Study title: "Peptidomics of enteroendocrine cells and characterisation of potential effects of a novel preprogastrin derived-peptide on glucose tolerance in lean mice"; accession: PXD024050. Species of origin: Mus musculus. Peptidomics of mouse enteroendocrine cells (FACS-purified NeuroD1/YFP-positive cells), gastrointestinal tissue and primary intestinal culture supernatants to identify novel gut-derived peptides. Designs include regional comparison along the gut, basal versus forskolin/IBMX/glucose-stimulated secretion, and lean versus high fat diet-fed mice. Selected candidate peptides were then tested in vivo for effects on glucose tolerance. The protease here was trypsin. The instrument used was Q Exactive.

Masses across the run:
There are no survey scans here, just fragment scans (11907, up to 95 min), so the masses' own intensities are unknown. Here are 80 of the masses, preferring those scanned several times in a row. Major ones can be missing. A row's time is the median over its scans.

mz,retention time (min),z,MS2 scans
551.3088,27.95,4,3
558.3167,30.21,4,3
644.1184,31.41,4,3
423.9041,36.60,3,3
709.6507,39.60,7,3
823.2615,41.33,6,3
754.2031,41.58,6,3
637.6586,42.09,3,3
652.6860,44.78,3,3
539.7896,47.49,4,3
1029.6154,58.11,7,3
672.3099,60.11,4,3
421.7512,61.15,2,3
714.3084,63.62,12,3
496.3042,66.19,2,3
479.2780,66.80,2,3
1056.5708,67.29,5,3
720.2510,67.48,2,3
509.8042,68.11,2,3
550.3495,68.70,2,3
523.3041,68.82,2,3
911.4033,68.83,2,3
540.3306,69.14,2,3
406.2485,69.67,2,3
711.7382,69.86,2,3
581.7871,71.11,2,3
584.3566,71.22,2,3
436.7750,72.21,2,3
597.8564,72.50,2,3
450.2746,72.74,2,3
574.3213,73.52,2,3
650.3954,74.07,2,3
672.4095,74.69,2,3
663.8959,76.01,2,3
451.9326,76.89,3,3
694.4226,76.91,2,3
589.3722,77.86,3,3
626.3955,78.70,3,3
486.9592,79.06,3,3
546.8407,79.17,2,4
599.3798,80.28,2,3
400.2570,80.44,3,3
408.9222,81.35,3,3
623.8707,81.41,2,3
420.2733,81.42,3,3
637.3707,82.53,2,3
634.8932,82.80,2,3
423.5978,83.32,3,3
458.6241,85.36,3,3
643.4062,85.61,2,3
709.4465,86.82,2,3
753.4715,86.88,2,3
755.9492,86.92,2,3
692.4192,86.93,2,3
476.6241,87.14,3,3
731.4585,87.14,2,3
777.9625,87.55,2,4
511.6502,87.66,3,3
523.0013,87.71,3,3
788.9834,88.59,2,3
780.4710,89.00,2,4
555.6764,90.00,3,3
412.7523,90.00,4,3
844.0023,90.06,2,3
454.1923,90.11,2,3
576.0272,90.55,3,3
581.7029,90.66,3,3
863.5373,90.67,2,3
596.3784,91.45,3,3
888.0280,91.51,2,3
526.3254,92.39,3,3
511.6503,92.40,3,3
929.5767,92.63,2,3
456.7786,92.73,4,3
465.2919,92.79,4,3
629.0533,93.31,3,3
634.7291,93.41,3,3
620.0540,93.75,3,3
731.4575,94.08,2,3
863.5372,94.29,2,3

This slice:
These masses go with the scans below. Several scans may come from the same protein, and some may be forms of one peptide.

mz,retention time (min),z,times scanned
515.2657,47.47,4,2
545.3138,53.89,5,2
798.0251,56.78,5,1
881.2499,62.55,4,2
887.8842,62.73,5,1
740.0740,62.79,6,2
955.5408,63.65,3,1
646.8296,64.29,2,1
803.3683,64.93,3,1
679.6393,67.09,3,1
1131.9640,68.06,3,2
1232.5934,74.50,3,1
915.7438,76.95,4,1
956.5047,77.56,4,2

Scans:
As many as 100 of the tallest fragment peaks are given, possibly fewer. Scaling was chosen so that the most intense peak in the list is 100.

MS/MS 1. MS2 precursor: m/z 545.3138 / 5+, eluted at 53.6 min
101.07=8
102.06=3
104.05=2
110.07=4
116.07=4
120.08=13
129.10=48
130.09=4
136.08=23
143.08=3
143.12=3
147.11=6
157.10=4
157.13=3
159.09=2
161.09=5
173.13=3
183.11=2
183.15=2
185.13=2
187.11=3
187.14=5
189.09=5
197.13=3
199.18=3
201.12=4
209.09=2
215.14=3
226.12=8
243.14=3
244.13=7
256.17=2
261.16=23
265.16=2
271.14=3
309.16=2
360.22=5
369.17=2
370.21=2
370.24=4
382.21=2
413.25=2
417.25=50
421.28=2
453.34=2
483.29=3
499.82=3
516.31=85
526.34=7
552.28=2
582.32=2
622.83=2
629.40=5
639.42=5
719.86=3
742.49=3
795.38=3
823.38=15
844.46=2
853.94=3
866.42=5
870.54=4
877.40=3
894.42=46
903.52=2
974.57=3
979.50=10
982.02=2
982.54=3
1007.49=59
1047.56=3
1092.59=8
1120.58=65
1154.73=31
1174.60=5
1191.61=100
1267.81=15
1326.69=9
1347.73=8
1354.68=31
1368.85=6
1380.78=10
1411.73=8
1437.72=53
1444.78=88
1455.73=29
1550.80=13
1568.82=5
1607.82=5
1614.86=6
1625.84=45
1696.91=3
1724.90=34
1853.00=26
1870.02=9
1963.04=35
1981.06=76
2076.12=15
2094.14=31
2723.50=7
Matches:
* NGQTREHALLAYTLGVKQLIVGVNK	very strong, 99%
From: Elongation factor 1-alpha 1 (Eef1a1, P10126) (or a close relative)
Matched peaks: 101.07 [immonium Q] | 102.06 [immonium E] | 110.07 [immonium H] | 129.10 [y1-H2O] | 130.09 [y1-NH3] | 136.08 [immonium Y] | 147.11 [y1] | 157.10 [internal-GV] | 157.13 [internal-AL-CO] | 185.13 [internal-AL] | 187.14 [internal-TL-CO] | 197.13 [internal-TL-H2O] | 215.14 [internal-TL] | 243.14 [y2-H2O] | 244.13 [y2-NH3] | 256.17 [internal-VGV] | 261.16 [y2] | 271.14 [internal-GVN] | 360.22 [y3] | 370.21 [internal-VGVN] | 370.24 [internal-KQL] | 413.25 [internal-GVKQ] | 417.25 [y4] | 499.82 [y9^2] | 516.31 [y5] | 552.28 [b10-NH3^2] | 629.40 [y6] | 719.86 [b13-NH3^2] | 742.49 [y7] | 795.38 [a7] | 823.38 [b7] | 853.94 [b16-H2O^2] | 866.42 [a8] | 870.54 [y8] | 877.40 [b8-NH3] | 894.42 [b8] | 979.50 [a9] | 982.02 [b18-H2O^2] | 1007.49 [b9] | 1047.56 [b19^2] | 1092.59 [a10] | 1120.58 [b10] | 1154.73 [y11] | 1174.60 [b11-NH3] | 1191.61 [b11] | 1267.81 [y12] | 1326.69 [a12] | 1354.68 [b12] | 1368.85 [y13] | 1437.72 [b13-H2O] | 1455.73 [b13] | 1550.80 [b14-H2O] | 1568.82 [b14] | 1607.82 [b15-H2O] | 1625.84 [b15] | 1696.91 [a16] | 1724.90 [b16] | 1853.00 [b17] | 1963.04 [b18-H2O] | 1981.06 [b18] | 2076.12 [b19-H2O] | 2094.14 [b19]

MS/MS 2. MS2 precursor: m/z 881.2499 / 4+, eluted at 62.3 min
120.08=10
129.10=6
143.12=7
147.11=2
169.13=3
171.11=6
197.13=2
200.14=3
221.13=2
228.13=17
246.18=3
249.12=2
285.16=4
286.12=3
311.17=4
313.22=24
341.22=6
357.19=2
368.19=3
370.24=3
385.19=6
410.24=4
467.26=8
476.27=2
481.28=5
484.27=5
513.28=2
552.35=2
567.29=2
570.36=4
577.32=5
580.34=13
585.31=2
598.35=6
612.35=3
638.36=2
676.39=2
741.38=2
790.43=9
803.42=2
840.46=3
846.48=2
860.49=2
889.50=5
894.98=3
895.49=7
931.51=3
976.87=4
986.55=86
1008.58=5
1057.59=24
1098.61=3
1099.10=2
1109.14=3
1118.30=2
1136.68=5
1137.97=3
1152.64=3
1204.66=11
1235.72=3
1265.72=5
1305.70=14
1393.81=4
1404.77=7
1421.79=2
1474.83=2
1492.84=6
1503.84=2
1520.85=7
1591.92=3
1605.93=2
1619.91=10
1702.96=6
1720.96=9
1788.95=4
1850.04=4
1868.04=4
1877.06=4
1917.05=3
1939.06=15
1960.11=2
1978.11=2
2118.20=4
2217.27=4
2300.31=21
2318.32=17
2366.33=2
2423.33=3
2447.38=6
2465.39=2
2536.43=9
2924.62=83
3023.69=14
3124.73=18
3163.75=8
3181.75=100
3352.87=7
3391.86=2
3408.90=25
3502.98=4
Matches:
* IGGIGTVPVGRVETGVLKPGMVVTFAPVNVTTEVK	very strong, 99%
From: Elongation factor 1-alpha 1 (Eef1a1, P10126)
Matched peaks: 120.08 [immonium F] | 129.10 [y1-H2O] | 143.12 [a2] | 147.11 [y1] | 169.13 [internal-VP-CO] | 171.11 [b2] | 197.13 [internal-VP] | 200.14 [a3] | 221.13 [internal-TF-CO] | 228.13 [b3] | 246.18 [y2] | 249.12 [internal-TF] | 285.16 [internal-GGIG] | 286.12 [internal-PGM] | 311.17 [internal-PVN] | 313.22 [a4] | 341.22 [b4] | 385.19 [internal-PGMV] | 410.24 [internal-PVNV] | 476.27 [y4] | 481.28 [b6-H2O] | 570.36 [a7] | 577.32 [y5] | 580.34 [b7-H2O] | 585.31 [internal-PGMVVT] | 598.35 [b7] | 638.36 [internal-PVGRVE] | 676.39 [y6] | 790.43 [y7] | 889.50 [y8] | 894.98 [y17^2] | 986.55 [y9] | 1057.59 [y10] | 1109.14 [b23^2] | 1204.66 [y11] | 1305.70 [y12] | 1404.77 [y13] | 1474.83 [b16-H2O] | 1492.84 [b16] | 1503.84 [y14] | 1605.93 [b17] | 1788.95 [y17] | 1917.05 [y18] | 2118.20 [b22] | 2217.27 [b23] | 2300.31 [b24-H2O] | 2318.32 [b24] | 2447.38 [b25-H2O] | 2465.39 [b25] | 2536.43 [b26] | 2924.62 [y28] | 3023.69 [y29] | 3124.73 [y30] | 3163.75 [y31-H2O] | 3181.75 [y31] | 3391.86 [y34-NH3] | 3408.90 [y34]

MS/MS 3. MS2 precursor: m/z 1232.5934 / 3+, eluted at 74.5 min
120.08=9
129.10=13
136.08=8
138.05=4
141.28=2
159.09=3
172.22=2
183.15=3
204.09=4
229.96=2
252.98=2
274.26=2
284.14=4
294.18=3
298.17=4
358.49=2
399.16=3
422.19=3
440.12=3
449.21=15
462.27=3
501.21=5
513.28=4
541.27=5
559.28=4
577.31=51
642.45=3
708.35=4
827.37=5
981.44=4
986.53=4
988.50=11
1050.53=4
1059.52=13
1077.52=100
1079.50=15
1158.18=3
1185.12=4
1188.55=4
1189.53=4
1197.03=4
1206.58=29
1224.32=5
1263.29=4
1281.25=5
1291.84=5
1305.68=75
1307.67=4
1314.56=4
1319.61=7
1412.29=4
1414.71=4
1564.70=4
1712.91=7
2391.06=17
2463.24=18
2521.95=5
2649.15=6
Matches:
* KIGYNPDTVAFVPISGWNGDNMLEPSANMPWFK	strong, 90%
From: Elongation factor 1-alpha 1 (Eef1a1, P10126)
Matched peaks: 120.08 [immonium F] | 129.10 [y1-H2O] | 136.08 [immonium Y] | 159.09 [immonium W] | 284.14 [internal-PW] | 294.18 [y2] | 298.17 [internal-PIS] | 462.27 [b4] | 501.21 [internal-PSANM] | 541.27 [internal-PISGW] | 559.28 [b5-NH3] | 577.31 [y4] | 708.35 [y5] | 988.50 [b9] | 1059.52 [y9-H2O] | 1077.52 [y9] | 1188.55 [y10-H2O] | 1189.53 [y10-NH3] | 1206.58 [y10] | 1305.68 [b12] | 1564.70 [y13] | 2391.06 [y21]

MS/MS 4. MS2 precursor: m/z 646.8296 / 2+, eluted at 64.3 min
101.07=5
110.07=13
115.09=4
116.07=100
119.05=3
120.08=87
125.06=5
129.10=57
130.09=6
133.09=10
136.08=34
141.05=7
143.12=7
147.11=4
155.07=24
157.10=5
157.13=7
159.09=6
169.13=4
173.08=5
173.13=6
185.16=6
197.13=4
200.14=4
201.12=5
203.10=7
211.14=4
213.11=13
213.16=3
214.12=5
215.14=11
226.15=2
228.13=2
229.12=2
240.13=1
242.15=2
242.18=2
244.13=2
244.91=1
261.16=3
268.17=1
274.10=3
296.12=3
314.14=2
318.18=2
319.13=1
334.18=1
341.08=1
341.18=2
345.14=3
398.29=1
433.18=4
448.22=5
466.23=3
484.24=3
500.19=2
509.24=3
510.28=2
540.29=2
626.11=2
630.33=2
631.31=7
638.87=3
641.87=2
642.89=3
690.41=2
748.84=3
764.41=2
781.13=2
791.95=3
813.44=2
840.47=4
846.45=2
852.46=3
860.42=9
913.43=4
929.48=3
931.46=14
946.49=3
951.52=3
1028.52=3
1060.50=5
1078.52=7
Matches:
* IGYNPDTVAFVP	very strong, 99%
From: Elongation factor 1-alpha 1 (Eef1a1, P10126)
Matched peaks: 116.07 [y1] | 120.08 [immonium F] | 136.08 [immonium Y] | 143.12 [a2] | 173.13 [internal-TV-CO] | 197.13 [y2-H2O] | 201.12 [internal-TV] | 215.14 [y2] | 296.12 [internal-PDT-H2O] | 314.14 [internal-PDT] | 318.18 [internal-VAF] | 334.18 [b3] | 448.22 [b4] | 484.24 [internal-PDTVA] | 631.31 [internal-PDTVAF] | 860.42 [b8] | 931.46 [b9] | 1060.50 [b10-H2O] | 1078.52 [b10]

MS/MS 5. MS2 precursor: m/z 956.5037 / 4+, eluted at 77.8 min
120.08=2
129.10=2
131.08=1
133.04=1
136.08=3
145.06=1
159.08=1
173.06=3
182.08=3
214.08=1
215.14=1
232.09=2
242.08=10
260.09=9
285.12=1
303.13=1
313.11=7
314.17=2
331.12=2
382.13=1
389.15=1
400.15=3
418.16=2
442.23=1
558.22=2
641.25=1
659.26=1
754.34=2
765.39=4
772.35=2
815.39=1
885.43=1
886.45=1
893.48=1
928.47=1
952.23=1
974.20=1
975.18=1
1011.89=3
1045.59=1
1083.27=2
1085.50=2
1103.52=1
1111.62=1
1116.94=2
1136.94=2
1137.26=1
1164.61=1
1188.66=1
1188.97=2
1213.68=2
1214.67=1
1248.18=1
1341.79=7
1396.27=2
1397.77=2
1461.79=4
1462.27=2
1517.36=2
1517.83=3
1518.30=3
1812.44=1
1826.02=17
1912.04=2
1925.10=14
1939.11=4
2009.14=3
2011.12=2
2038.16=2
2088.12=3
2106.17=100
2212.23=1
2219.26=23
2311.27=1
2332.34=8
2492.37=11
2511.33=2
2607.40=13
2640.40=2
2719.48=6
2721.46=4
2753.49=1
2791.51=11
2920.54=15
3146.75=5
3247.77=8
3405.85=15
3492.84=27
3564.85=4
Matches:
* DGSASGTTLLEALDC(+57.02)ILPPTRPTDKPLRLPLQDVY	very strong, 99%
From: Elongation factor 1-alpha 1 (Eef1a1, P10126)
Matched peaks: 131.08 [internal-SA-CO] | 133.04 [immonium C(cam)] | 136.08 [immonium Y] | 145.06 [a2] | 159.08 [internal-SA] | 173.06 [b2] | 182.08 [y1] | 215.14 [internal-TL] | 232.09 [a3] | 242.08 [b3-H2O] | 260.09 [b3] | 303.13 [a4] | 313.11 [b4-H2O] | 314.17 [internal-LEA] | 331.12 [b4] | 389.15 [internal-LDC(+57.02)] | 400.15 [b5-H2O] | 418.16 [b5] | 442.23 [internal-PTDK] | 558.22 [b7-H2O] | 659.26 [b8-H2O] | 772.35 [b9-H2O] | 885.43 [b10-H2O] | 952.23 [precursor-NH3^4] | 974.20 [y25^3] | 1011.89 [y26^3] | 1083.27 [y28^3] | 1085.50 [b12-H2O] | 1103.52 [b12] | 1116.94 [y29^3] | 1188.66 [y32^3] | 1213.68 [y10] | 1214.67 [b34^3] | 1341.79 [y11] | 1396.27 [y24^2] | 1812.44 [b34-H2O^2] | 1912.04 [y16] | 2009.14 [y17] | 2088.12 [y18-H2O] | 2106.17 [y18] | 2219.26 [y19] | 2332.34 [y20] | 2492.37 [y21] | 2607.40 [y22] | 2791.51 [y24] | 2920.54 [y25] | 3146.75 [y27] | 3247.77 [y28] | 3405.85 [y30] | 3492.84 [y31]

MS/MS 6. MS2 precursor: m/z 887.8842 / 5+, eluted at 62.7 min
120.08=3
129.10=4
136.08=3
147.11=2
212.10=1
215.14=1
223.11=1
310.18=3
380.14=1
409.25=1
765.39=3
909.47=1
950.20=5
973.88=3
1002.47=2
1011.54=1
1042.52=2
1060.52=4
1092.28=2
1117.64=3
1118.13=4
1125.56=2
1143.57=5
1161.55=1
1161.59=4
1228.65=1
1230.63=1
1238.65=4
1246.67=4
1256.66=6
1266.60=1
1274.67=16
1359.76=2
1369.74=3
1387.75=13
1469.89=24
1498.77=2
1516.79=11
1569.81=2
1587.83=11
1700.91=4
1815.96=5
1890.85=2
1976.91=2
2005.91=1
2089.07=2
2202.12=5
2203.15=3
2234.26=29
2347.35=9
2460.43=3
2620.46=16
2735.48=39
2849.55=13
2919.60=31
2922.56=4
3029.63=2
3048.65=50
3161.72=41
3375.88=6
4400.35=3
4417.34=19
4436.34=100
Matches:
* VTRKDGSASGTTLLEALDC(+57.02)ILPPTRPTDKPLRLPLQDVYK	strong, 90%
From: Elongation factor 1-alpha 1 (Eef1a1, P10126)
Matched peaks: 129.10 [y1-H2O] | 136.08 [immonium Y] | 147.11 [y1] | 215.14 [internal-TL] | 310.18 [y2] | 409.25 [y3] | 950.20 [y24^3] | 973.88 [y25^3] | 1042.52 [b11-H2O] | 1060.52 [b11] | 1092.28 [y28^3] | 1117.64 [y19^2] | 1143.57 [b12-H2O] | 1161.59 [b12] | 1246.67 [a13] | 1256.66 [b13-H2O] | 1274.67 [b13] | 1359.76 [a14] | 1369.74 [b14-H2O] | 1387.75 [b14] | 1469.89 [y12] | 1498.77 [b15-H2O] | 1516.79 [b15] | 1569.81 [b16-H2O] | 1587.83 [b16] | 1700.91 [b17] | 1815.96 [b18] | 2089.07 [b20] | 2202.12 [b21] | 2234.26 [y19] | 2347.35 [y20] | 2460.43 [y21] | 2620.46 [y22] | 2735.48 [y23] | 2919.60 [y25] | 3048.65 [y26] | 3161.72 [y27] | 3375.88 [y29]

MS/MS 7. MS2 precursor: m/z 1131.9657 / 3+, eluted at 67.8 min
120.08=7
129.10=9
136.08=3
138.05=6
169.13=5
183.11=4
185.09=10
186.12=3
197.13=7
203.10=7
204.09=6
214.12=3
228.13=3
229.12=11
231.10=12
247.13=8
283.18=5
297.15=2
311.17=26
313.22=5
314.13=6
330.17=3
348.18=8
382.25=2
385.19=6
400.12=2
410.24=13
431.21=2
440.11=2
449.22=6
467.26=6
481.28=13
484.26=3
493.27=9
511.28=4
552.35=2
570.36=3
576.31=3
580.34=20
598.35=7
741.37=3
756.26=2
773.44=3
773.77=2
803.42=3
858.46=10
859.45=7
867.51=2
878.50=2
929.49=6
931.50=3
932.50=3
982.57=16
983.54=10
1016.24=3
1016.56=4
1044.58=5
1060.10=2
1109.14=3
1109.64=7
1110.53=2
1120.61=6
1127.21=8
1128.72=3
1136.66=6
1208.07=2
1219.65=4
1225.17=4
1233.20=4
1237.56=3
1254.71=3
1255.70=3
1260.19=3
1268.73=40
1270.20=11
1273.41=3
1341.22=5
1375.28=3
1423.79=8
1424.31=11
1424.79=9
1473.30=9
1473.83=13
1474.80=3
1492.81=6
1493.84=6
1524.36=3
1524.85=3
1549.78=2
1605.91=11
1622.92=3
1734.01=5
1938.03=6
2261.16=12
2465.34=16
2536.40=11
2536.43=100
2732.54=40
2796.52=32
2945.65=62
Relative to scan 2, this peptide measures about 128.10 Da lighter. Shared peaks include scan 2's b3, b7, b17, b23^2 and b26. Moved by the same mass: that scan's y4 to 348.18 (y3 here), y5 to 449.22 (y4 here), y9 to 858.46 (y8 here), y10 to 929.49 (y9 here), y28 to 2796.52 (y27 here).
Matches:
* IGGIGTVPVGRVETGVLKPGMVVTFAPVNVTTEV	strong, 90%
From: Elongation factor 1-alpha 1 (Eef1a1, P10126)
Matched peaks: 120.08 [immonium F] | 169.13 [internal-VP-CO] | 185.09 [internal-TT-H2O] | 186.12 [internal-VN-CO] | 197.13 [internal-VP] | 203.10 [internal-TT] | 214.12 [internal-VN] | 228.13 [b3] | 229.12 [y2-H2O] | 231.10 [internal-ET] | 247.13 [y2] | 283.18 [internal-KPG] | 311.17 [internal-PVN] | 330.17 [y3-H2O] | 348.18 [y3] | 385.19 [internal-PGMV] | 410.24 [internal-PVNV] | 431.21 [y4-H2O] | 449.22 [y4] | 481.28 [b6-H2O] | 484.26 [internal-PGMVV] | 511.28 [internal-PVNVT] | 570.36 [a7] | 580.34 [b7-H2O] | 598.35 [b7] | 858.46 [y8] | 867.51 [b18^2] | 929.49 [y9] | 1109.14 [b23^2] | 1233.20 [b25^2] | 1260.19 [b26-NH3^2] | 1268.73 [b26^2] | 1341.22 [y26-H2O^2] | 1423.79 [b29^2] | 1605.91 [b17] | 1734.01 [b18] | 2536.43 [b26] | 2732.54 [b28] | 2796.52 [y27] | 2945.65 [b30]

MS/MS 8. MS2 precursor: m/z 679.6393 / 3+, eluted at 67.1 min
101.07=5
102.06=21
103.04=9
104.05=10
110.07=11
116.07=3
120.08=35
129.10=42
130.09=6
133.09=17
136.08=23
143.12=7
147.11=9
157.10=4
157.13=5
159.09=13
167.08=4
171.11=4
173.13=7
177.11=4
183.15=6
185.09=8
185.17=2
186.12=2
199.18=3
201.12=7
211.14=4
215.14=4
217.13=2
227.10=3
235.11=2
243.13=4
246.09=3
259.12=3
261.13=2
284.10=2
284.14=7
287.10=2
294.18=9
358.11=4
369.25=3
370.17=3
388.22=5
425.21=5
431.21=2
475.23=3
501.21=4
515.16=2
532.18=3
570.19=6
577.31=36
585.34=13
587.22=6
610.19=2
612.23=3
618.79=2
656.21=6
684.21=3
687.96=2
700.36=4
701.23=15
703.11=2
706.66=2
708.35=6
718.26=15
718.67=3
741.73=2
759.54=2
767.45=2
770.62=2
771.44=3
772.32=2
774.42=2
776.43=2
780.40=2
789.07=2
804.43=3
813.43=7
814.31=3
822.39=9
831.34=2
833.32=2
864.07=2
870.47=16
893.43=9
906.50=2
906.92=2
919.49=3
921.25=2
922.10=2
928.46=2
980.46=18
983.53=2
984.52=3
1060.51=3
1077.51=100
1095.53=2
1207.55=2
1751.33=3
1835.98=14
Relative to scan 3, the neutral mass is about 1658.86 Da lighter. The peaks in common include scan 3's y2, y4, y5 and y9.
Matches:
* WNGDNMLEPSANMPWFK	very strong, 99%
From: Elongation factor 1-alpha 1 (Eef1a1, P10126)
Matched peaks: 102.06 [immonium E] | 104.05 [immonium M] | 120.08 [immonium F] | 129.10 [y1-H2O] | 130.09 [y1-NH3] | 147.11 [y1] | 157.10 [internal-PS-CO] | 159.09 [immonium W] | 167.08 [internal-PS-H2O] | 185.09 [internal-PS] | 215.14 [internal-LE-CO] | 227.10 [internal-EP] | 243.13 [internal-LE] | 284.10 [b2-NH3] | 284.14 [internal-PW] | 294.18 [y2] | 370.17 [internal-PSAN] | 431.21 [internal-PWF] | 501.21 [internal-PSANM] | 570.19 [b5-NH3] | 577.31 [y4] | 587.22 [b5] | 701.23 [b6-NH3] | 708.35 [y5] | 718.26 [b6] | 814.31 [b7-NH3] | 822.39 [y6] | 831.34 [b7] | 893.43 [y7] | 980.46 [y8] | 1077.51 [y9]

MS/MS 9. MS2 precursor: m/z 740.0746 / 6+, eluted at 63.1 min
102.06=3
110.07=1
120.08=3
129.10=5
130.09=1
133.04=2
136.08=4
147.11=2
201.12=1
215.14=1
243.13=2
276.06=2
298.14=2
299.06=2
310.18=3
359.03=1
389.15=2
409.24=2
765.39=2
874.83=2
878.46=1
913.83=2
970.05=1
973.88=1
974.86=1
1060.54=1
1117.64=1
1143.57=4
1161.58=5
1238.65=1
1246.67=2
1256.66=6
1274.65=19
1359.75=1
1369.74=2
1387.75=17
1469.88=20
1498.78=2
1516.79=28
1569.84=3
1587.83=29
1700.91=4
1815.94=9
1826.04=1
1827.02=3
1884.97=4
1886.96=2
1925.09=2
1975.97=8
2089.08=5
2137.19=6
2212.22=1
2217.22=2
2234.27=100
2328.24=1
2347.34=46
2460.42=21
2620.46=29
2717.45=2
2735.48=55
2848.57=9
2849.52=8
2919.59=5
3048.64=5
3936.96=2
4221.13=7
Same neutral mass as scan 6, at another charge and at about the same time. Shared peaks include scan 6's y19^2, y20, y21, y22, y23, y25, y25^3 and y26.
Matches:
* VTRKDGSASGTTLLEALDC(+57.02)ILPPTRPTDKPLRLPLQDVYK	strong, 90%
From: Elongation factor 1-alpha 1 (Eef1a1, P10126)
Matched peaks: 102.06 [immonium E] | 129.10 [y1-H2O] | 130.09 [y1-NH3] | 133.04 [immonium C(cam)] | 136.08 [immonium Y] | 147.11 [y1] | 201.12 [b2] | 215.14 [internal-TL] | 243.13 [internal-LE] | 276.06 [internal-DC(+57.02)] | 310.18 [y2] | 389.15 [internal-LDC(+57.02)] | 409.24 [y3] | 973.88 [y25^3] | 1060.54 [b11] | 1117.64 [y19^2] | 1143.57 [b12-H2O] | 1161.58 [b12] | 1256.66 [b13-H2O] | 1359.75 [a14] | 1369.74 [b14-H2O] | 1387.75 [b14] | 1469.88 [y12] | 1498.78 [b15-H2O] | 1516.79 [b15] | 1587.83 [b16] | 1700.91 [b17] | 1815.94 [b18] | 1975.97 [b19] | 2137.19 [y18] | 2217.22 [y19-NH3] | 2234.27 [y19] | 2347.34 [y20] | 2460.42 [y21] | 2620.46 [y22] | 2717.45 [y23-H2O] | 2735.48 [y23] | 2848.57 [y24] | 2919.59 [y25] | 3048.64 [y26]

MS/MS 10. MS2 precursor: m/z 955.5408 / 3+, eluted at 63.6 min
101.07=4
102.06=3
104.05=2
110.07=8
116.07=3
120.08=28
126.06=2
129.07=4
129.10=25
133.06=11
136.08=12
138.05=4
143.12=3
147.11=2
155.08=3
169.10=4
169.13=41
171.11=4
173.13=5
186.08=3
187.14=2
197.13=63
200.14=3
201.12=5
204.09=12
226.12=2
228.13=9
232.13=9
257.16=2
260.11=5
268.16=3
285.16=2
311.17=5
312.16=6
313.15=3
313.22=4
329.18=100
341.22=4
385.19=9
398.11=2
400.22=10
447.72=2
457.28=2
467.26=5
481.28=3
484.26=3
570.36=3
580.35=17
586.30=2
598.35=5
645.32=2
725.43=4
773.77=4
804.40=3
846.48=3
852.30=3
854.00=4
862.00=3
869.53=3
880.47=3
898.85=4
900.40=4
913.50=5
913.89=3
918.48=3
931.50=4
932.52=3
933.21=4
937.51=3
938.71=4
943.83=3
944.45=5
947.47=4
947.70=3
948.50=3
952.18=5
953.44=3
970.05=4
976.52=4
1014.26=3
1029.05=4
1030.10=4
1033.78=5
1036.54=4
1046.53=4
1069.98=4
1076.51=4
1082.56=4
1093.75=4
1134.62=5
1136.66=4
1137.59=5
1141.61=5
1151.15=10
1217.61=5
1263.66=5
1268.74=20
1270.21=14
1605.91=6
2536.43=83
Compared with scan 7, the neutral mass is about 529.27 Da lighter. Recurring here: scan 7's b3, b7, b17, b26 and b26^2. Shifted by that mass: that scan's y8 to 329.18 (y3 here), y9 to 400.22 (y4 here).
Matches:
* IGGIGTVPVGRVETGVLKPGMVVTFAPVN	strong, 90%
From: Elongation factor 1-alpha 1 (Eef1a1, P10126)
Matched peaks: 102.06 [immonium E] | 104.05 [immonium M] | 120.08 [immonium F] | 133.06 [y1] | 143.12 [a2] | 155.08 [internal-PG] | 169.10 [internal-AP] | 169.13 [internal-VP-CO] | 171.11 [b2] | 173.13 [internal-TV-CO] | 197.13 [internal-VP] | 200.14 [a3] | 201.12 [internal-TV] | 228.13 [b3] | 232.13 [y2] | 268.16 [internal-APV] | 285.16 [internal-GGIG] | 311.17 [y3-H2O] | 312.16 [y3-NH3] | 313.22 [a4] | 329.18 [y3] | 341.22 [b4] | 385.19 [internal-PGMV] | 400.22 [y4] | 481.28 [b6-H2O] | 484.26 [internal-PGMVV] | 570.36 [a7] | 580.35 [b7-H2O] | 598.35 [b7] | 846.48 [y8] | 1151.15 [b24-NH3^2] | 1268.74 [b26^2] | 1605.91 [b17] | 2536.43 [b26]

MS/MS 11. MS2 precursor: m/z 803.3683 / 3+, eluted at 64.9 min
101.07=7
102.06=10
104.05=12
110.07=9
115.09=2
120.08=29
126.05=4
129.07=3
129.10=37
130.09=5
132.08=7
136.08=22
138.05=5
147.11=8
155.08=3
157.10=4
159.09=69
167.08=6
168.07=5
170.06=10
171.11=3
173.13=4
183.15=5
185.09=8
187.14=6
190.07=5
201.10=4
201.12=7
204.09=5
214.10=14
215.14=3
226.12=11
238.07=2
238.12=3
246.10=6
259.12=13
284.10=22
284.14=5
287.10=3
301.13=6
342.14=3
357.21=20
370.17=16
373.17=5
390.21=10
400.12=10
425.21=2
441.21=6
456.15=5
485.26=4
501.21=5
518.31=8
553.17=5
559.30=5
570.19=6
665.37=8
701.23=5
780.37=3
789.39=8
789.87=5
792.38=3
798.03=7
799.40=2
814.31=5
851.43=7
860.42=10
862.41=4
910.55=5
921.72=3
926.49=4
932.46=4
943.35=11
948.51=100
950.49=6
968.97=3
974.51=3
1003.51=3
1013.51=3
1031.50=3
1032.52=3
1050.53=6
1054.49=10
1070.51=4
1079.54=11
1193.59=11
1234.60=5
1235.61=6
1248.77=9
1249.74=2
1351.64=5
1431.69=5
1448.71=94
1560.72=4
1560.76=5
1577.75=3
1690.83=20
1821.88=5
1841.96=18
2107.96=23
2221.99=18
Compared with scan 8, the neutral mass is about 371.19 Da heavier. Shared peaks include scan 8's y1. Moved by the same mass: scan 8's y2 to 665.37 (y5 here), y4 to 948.51 (y7 here), y5 to 1079.54 (y8 here), y6 to 1193.59 (y9 here), y8 to 1351.64 (y11 here).
Matches:
* WNGDNMLEPSANMPWFKGWK	very strong, 99%
From: Elongation factor 1-alpha 1 (Eef1a1, P10126)
Matched peaks: 102.06 [immonium E] | 104.05 [immonium M] | 120.08 [immonium F] | 129.10 [y1-H2O] | 130.09 [y1-NH3] | 147.11 [y1] | 157.10 [internal-PS-CO] | 159.09 [immonium W] | 167.08 [internal-PS-H2O] | 185.09 [internal-PS] | 284.10 [b2-NH3] | 284.14 [internal-PW] | 287.10 [internal-NGD] | 301.13 [b2] | 370.17 [internal-PSAN] | 390.21 [y3] | 456.15 [b4-NH3] | 501.21 [internal-PSANM] | 518.31 [y4] | 559.30 [internal-PWFK] | 570.19 [b5-NH3] | 665.37 [y5] | 701.23 [b6-NH3] | 780.37 [y13-H2O^2] | 789.39 [y13^2] | 814.31 [b7-NH3] | 943.35 [b8-NH3] | 948.51 [y7] | 1054.49 [y18^2] | 1079.54 [y8] | 1193.59 [y9] | 1351.64 [y11] | 1431.69 [y12-NH3] | 1448.71 [y12] | 1560.72 [y13-NH3] | 1577.75 [y13] | 1690.83 [y14] | 1821.88 [y15] | 2107.96 [y18] | 2221.99 [y19]

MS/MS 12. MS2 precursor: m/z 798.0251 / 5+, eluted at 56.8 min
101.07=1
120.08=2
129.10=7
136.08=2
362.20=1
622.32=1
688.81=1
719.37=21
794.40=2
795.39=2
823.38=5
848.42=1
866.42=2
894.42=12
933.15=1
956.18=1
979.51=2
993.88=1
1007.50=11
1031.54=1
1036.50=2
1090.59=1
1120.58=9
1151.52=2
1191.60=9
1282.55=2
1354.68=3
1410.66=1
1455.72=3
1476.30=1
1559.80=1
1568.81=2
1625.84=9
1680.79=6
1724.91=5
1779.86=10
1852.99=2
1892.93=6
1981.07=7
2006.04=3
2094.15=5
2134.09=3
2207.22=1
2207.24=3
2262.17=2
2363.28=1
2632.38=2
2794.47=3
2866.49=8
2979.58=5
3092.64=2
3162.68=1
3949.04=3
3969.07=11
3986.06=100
Compared with scan 1, the neutral mass is about 1263.56 Da heavier. The peaks in common include scan 1's b12, b13, b14, b15, b16, b17, b18 and b19. Shifted by that mass: scan 1's y1 to 1410.66 (y12 here), y4 to 1680.79 (y15 here), y5 to 1779.86 (y16 here), y6 to 1892.93 (y17 here), y7 to 2006.04 (y18 here).
Matches:
* NGQTREHALLAYTLGVKQLIVGVNKMDSTEPPYSQK	very strong, 99%
From: Elongation factor 1-alpha 1 (Eef1a1, P10126)
Matched peaks: 101.07 [immonium Q] | 129.10 [y1-H2O] | 136.08 [immonium Y] | 362.20 [y3] | 622.32 [y5] | 719.37 [y6] | 795.39 [a7] | 823.38 [b7] | 848.42 [y7] | 866.42 [a8] | 894.42 [b8] | 956.18 [y26^3] | 979.51 [a9] | 993.88 [y27^3] | 1007.50 [b9] | 1031.54 [y28^3] | 1036.50 [y9] | 1120.58 [b10] | 1151.52 [y10] | 1191.60 [b11] | 1282.55 [y11] | 1354.68 [b12] | 1410.66 [y12] | 1455.72 [b13] | 1568.81 [b14] | 1625.84 [b15] | 1680.79 [y15] | 1724.91 [b16] | 1779.86 [y16] | 1852.99 [b17] | 1892.93 [y17] | 1981.07 [b18] | 2006.04 [y18] | 2094.15 [b19] | 2134.09 [y19] | 2207.22 [b20] | 2262.17 [y20] | 2363.28 [b22] | 2632.38 [y24] | 2866.49 [y26] | 2979.58 [y27] | 3092.64 [y28] | 3986.06 [precursor]

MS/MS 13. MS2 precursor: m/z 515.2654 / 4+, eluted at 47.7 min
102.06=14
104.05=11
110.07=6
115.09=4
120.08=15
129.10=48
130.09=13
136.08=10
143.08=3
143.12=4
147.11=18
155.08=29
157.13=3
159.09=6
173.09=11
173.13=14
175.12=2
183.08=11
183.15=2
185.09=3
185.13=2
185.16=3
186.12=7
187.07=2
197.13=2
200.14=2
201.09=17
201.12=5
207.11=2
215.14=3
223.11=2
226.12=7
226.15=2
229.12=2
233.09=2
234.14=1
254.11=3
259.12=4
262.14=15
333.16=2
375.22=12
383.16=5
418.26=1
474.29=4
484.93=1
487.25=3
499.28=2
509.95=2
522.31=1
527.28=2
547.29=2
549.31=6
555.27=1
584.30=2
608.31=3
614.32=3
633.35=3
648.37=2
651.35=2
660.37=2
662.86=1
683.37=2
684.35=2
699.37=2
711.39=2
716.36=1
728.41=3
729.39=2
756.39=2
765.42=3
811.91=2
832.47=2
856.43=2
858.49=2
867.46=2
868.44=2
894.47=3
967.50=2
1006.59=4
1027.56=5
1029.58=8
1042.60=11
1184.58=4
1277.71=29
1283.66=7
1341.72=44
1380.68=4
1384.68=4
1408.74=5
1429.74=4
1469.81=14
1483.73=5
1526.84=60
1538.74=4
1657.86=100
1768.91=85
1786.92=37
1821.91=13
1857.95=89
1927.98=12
Matches:
* EAAEMGKGSFK(+28.03)YAWVLDK	weak, 60%
* EAAEMGK(+28.03)GSFKYAWVLDK	very weak, 20%
* another sequence or form	very weak, 20%
Positional isomers that this scan does not fully resolve.
From: Elongation factor 1-alpha 1 (Eef1a1, P10126) (or a close relative)
Matched peaks for the leading candidate: 102.06 [a1] | 104.05 [immonium M] | 115.09 [internal-AA-CO] | 120.08 [immonium F] | 129.10 [y1-H2O] | 130.09 [y1-NH3] | 136.08 [immonium Y] | 143.08 [internal-AA] | 147.11 [y1] | 159.09 [immonium W] | 173.09 [a2] | 183.08 [b2-H2O] | 186.12 [internal-GK] | 201.09 [b2] | 201.12 [internal-LD-CO] | 229.12 [internal-LD] | 254.11 [b3-H2O] | 262.14 [y2] | 375.22 [y3] | 383.16 [b4-H2O] | 474.29 [y4] | 660.37 [y5] | 894.47 [y7] | 1341.72 [y11] | 1469.81 [y12] | 1526.84 [y13] | 1657.86 [y14] | 1768.91 [y15-H2O] | 1786.92 [y15] | 1857.95 [y16]

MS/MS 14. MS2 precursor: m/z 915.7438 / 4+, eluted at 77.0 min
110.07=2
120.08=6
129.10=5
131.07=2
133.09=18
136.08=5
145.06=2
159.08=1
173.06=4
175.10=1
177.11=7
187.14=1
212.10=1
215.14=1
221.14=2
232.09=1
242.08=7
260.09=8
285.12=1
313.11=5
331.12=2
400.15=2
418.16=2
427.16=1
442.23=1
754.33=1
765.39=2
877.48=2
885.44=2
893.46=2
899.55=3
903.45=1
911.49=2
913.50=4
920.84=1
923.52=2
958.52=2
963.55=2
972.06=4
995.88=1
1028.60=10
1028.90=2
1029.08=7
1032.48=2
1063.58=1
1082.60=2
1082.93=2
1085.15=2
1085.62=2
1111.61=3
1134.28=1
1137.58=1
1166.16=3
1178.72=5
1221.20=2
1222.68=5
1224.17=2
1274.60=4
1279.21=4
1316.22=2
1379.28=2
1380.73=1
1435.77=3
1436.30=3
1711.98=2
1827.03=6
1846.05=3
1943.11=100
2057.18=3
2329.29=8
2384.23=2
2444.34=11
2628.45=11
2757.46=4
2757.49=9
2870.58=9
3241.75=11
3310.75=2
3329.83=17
Relative to scan 5, the neutral mass is about 163.04 Da lighter. Recurring here: that scan's b2, b3, b4 and b5. Shifted by that mass: that scan's y18 to 1943.11 (y17 here), y21 to 2329.29 (y20 here), y22 to 2444.34 (y21 here), y24 to 2628.45 (y23 here), y25 to 2757.49 (y24 here).
Matches:
* DGSASGTTLLEALDC(+57.02)ILPPTRPTDKPLRLPLQDV	strong, 90%
From: Elongation factor 1-alpha 1 (Eef1a1, P10126)
Matched peaks: 145.06 [a2] | 159.08 [internal-SA] | 173.06 [b2] | 187.14 [internal-TL-CO] | 215.14 [internal-TL] | 232.09 [a3] | 242.08 [b3-H2O] | 260.09 [b3] | 313.11 [b4-H2O] | 331.12 [b4] | 400.15 [b5-H2O] | 418.16 [b5] | 442.23 [internal-PTDK] | 885.44 [b10-H2O] | 903.45 [b10] | 963.55 [y17-NH3^2] | 972.06 [y17^2] | 1028.60 [y18^2] | 1028.90 [y27^3] | 1032.48 [b11] | 1085.15 [y19^2] | 1134.28 [y31^3] | 1178.72 [y10] | 1222.68 [y21^2] | 1279.21 [y22^2] | 1846.05 [y16] | 1943.11 [y17] | 2329.29 [y20] | 2444.34 [y21] | 2628.45 [y23] | 2757.49 [y24] | 2870.58 [y25] | 3329.83 [y30]

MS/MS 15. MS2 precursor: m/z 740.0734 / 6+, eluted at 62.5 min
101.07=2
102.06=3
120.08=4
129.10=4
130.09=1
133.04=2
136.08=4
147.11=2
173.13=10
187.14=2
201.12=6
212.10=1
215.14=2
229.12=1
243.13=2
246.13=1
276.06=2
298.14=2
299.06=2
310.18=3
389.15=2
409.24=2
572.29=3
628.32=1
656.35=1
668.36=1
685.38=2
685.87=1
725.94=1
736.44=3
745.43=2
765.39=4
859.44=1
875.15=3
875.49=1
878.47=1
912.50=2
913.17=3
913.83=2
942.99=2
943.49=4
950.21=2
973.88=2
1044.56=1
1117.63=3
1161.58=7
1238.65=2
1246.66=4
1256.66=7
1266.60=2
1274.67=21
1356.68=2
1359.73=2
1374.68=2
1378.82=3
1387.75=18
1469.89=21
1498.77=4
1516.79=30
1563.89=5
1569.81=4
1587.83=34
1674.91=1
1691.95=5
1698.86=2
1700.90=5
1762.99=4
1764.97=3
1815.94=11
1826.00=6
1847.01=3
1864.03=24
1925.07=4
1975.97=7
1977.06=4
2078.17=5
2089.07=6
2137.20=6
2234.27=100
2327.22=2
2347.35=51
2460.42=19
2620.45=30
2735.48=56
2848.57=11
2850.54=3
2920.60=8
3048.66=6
Same precursor as scan 9. Shared peaks include scan 9's y19^2, y20, y21, y22, y23, y24, y25^3 and y26.
Matches:
* VTRKDGSASGTTLLEALDC(+57.02)ILPPTRPTDKPLRLPLQDVYK	strong, 90%
From: Elongation factor 1-alpha 1 (Eef1a1, P10126)
Matched peaks: 101.07 [immonium Q] | 102.06 [immonium E] | 129.10 [y1-H2O] | 130.09 [y1-NH3] | 133.04 [immonium C(cam)] | 136.08 [immonium Y] | 147.11 [y1] | 173.13 [a2] | 187.14 [internal-TL-CO] | 201.12 [b2] | 215.14 [internal-TL] | 229.12 [internal-LD] | 243.13 [internal-LE] | 276.06 [internal-DC(+57.02)] | 310.18 [y2] | 389.15 [internal-LDC(+57.02)] | 409.24 [y3] | 572.29 [b12-H2O^2] | 685.38 [b14-H2O^2] | 685.87 [b14-NH3^2] | 745.43 [y19^3] | 912.50 [y23^3] | 950.21 [y24^3] | 973.88 [y25^3] | 1117.63 [y19^2] | 1161.58 [b12] | 1246.66 [a13] | 1256.66 [b13-H2O] | 1274.67 [b13] | 1359.73 [y23-NH3^2] | 1387.75 [b14] | 1469.89 [y12] | 1498.77 [b15-H2O] | 1516.79 [b15] | 1569.81 [b16-H2O] | 1587.83 [b16] | 1700.90 [b17] | 1815.94 [b18] | 1975.97 [b19] | 2089.07 [b20] | 2137.20 [y18] | 2234.27 [y19] | 2347.35 [y20] | 2460.42 [y21] | 2620.45 [y22] | 2735.48 [y23] | 2848.57 [y24] | 3048.66 [y26]

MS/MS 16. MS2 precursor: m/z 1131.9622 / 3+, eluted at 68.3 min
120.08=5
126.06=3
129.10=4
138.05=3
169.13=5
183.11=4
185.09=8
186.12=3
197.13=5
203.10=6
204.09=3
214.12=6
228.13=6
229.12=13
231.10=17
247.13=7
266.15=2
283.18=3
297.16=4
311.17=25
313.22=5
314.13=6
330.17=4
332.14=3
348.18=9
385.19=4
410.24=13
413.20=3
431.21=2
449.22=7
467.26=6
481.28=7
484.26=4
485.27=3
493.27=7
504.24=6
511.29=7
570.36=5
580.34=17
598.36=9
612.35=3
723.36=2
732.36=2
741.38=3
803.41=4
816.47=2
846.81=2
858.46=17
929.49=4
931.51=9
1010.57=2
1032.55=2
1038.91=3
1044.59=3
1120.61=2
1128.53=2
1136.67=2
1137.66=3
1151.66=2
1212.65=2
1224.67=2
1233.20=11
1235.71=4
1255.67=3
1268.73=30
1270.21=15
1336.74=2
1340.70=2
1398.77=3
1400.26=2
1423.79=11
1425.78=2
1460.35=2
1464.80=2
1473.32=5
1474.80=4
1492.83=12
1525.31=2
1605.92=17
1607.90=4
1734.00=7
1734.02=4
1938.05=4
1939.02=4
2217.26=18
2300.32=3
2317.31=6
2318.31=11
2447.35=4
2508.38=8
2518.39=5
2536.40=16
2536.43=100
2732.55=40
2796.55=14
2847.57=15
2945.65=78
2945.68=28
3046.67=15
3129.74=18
The same precursor as scan 7. The peaks in common include scan 7's b29^2, b30, y2, y3, y4, y8, y9 and y27.
Matches:
* IGGIGTVPVGRVETGVLKPGMVVTFAPVNVTTEV	strong, 90%
From: Elongation factor 1-alpha 1 (Eef1a1, P10126)
Matched peaks: 120.08 [immonium F] | 169.13 [internal-VP-CO] | 185.09 [internal-TT-H2O] | 186.12 [internal-VN-CO] | 197.13 [internal-VP] | 203.10 [internal-TT] | 214.12 [internal-VN] | 228.13 [b3] | 229.12 [y2-H2O] | 231.10 [internal-ET] | 247.13 [y2] | 283.18 [internal-KPG] | 311.17 [internal-PVN] | 314.13 [internal-TTE-H2O] | 330.17 [y3-H2O] | 332.14 [internal-TTE] | 348.18 [y3] | 385.19 [internal-PGMV] | 410.24 [internal-PVNV] | 431.21 [y4-H2O] | 449.22 [y4] | 481.28 [b6-H2O] | 484.26 [internal-PGMVV] | 511.29 [internal-PVNVT] | 570.36 [a7] | 580.34 [b7-H2O] | 598.36 [b7] | 858.46 [y8] | 929.49 [y9] | 1224.67 [b25-NH3^2] | 1233.20 [b25^2] | 1235.71 [b13] | 1268.73 [b26^2] | 1336.74 [b14] | 1398.77 [y27^2] | 1423.79 [b29^2] | 1464.80 [b30-NH3^2] | 1473.32 [b30^2] | 1492.83 [b16] | 1605.92 [b17] | 1734.02 [b18] | 2217.26 [b23] | 2300.32 [b24-H2O] | 2318.31 [b24] | 2447.35 [b25-H2O] | 2518.39 [b26-H2O] | 2536.43 [b26] | 2732.55 [b28] | 2796.55 [y27] | 2945.68 [b30] | 3046.67 [b31] | 3129.74 [b32-H2O]

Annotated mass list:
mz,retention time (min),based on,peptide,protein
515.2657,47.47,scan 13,EAAEMGKGSFK(+28.03)YAWVLDK (site uncertain),Eef1a1 (or a close relative)
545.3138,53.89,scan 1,NGQTREHALLAYTLGVKQLIVGVNK,Eef1a1 (or a close relative)
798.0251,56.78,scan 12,NGQTREHALLAYTLGVKQLIVGVNKMDSTEPPYSQK,Eef1a1
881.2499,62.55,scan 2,IGGIGTVPVGRVETGVLKPGMVVTFAPVNVTTEVK,Eef1a1
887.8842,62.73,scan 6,VTRKDGSASGTTLLEALDC(+57.02)ILPPTRPTDKPLRLPLQDVYK,Eef1a1
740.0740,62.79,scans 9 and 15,VTRKDGSASGTTLLEALDC(+57.02)ILPPTRPTDKPLRLPLQDVYK,Eef1a1
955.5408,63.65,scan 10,IGGIGTVPVGRVETGVLKPGMVVTFAPVN,Eef1a1
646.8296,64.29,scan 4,IGYNPDTVAFVP,Eef1a1
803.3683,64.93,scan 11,WNGDNMLEPSANMPWFKGWK,Eef1a1
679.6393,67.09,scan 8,WNGDNMLEPSANMPWFK,Eef1a1
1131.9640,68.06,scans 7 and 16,IGGIGTVPVGRVETGVLKPGMVVTFAPVNVTTEV,Eef1a1
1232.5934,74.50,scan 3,KIGYNPDTVAFVPISGWNGDNMLEPSANMPWFK,Eef1a1
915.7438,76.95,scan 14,DGSASGTTLLEALDC(+57.02)ILPPTRPTDKPLRLPLQDV,Eef1a1
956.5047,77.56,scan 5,DGSASGTTLLEALDC(+57.02)ILPPTRPTDKPLRLPLQDVY,Eef1a1

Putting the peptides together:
- Scans 1, 2, 3, 4, 5, 6, 7, 8, 9, 10, 11, 12, 13, 14, 15 and 16: 13 peptides of Elongation factor 1-alpha 1 (Eef1a1, P10126). These scans cover residues 45-62, 130-165 and 180-290 of its 462 residues. 2 of the peptides could also come from a close relative.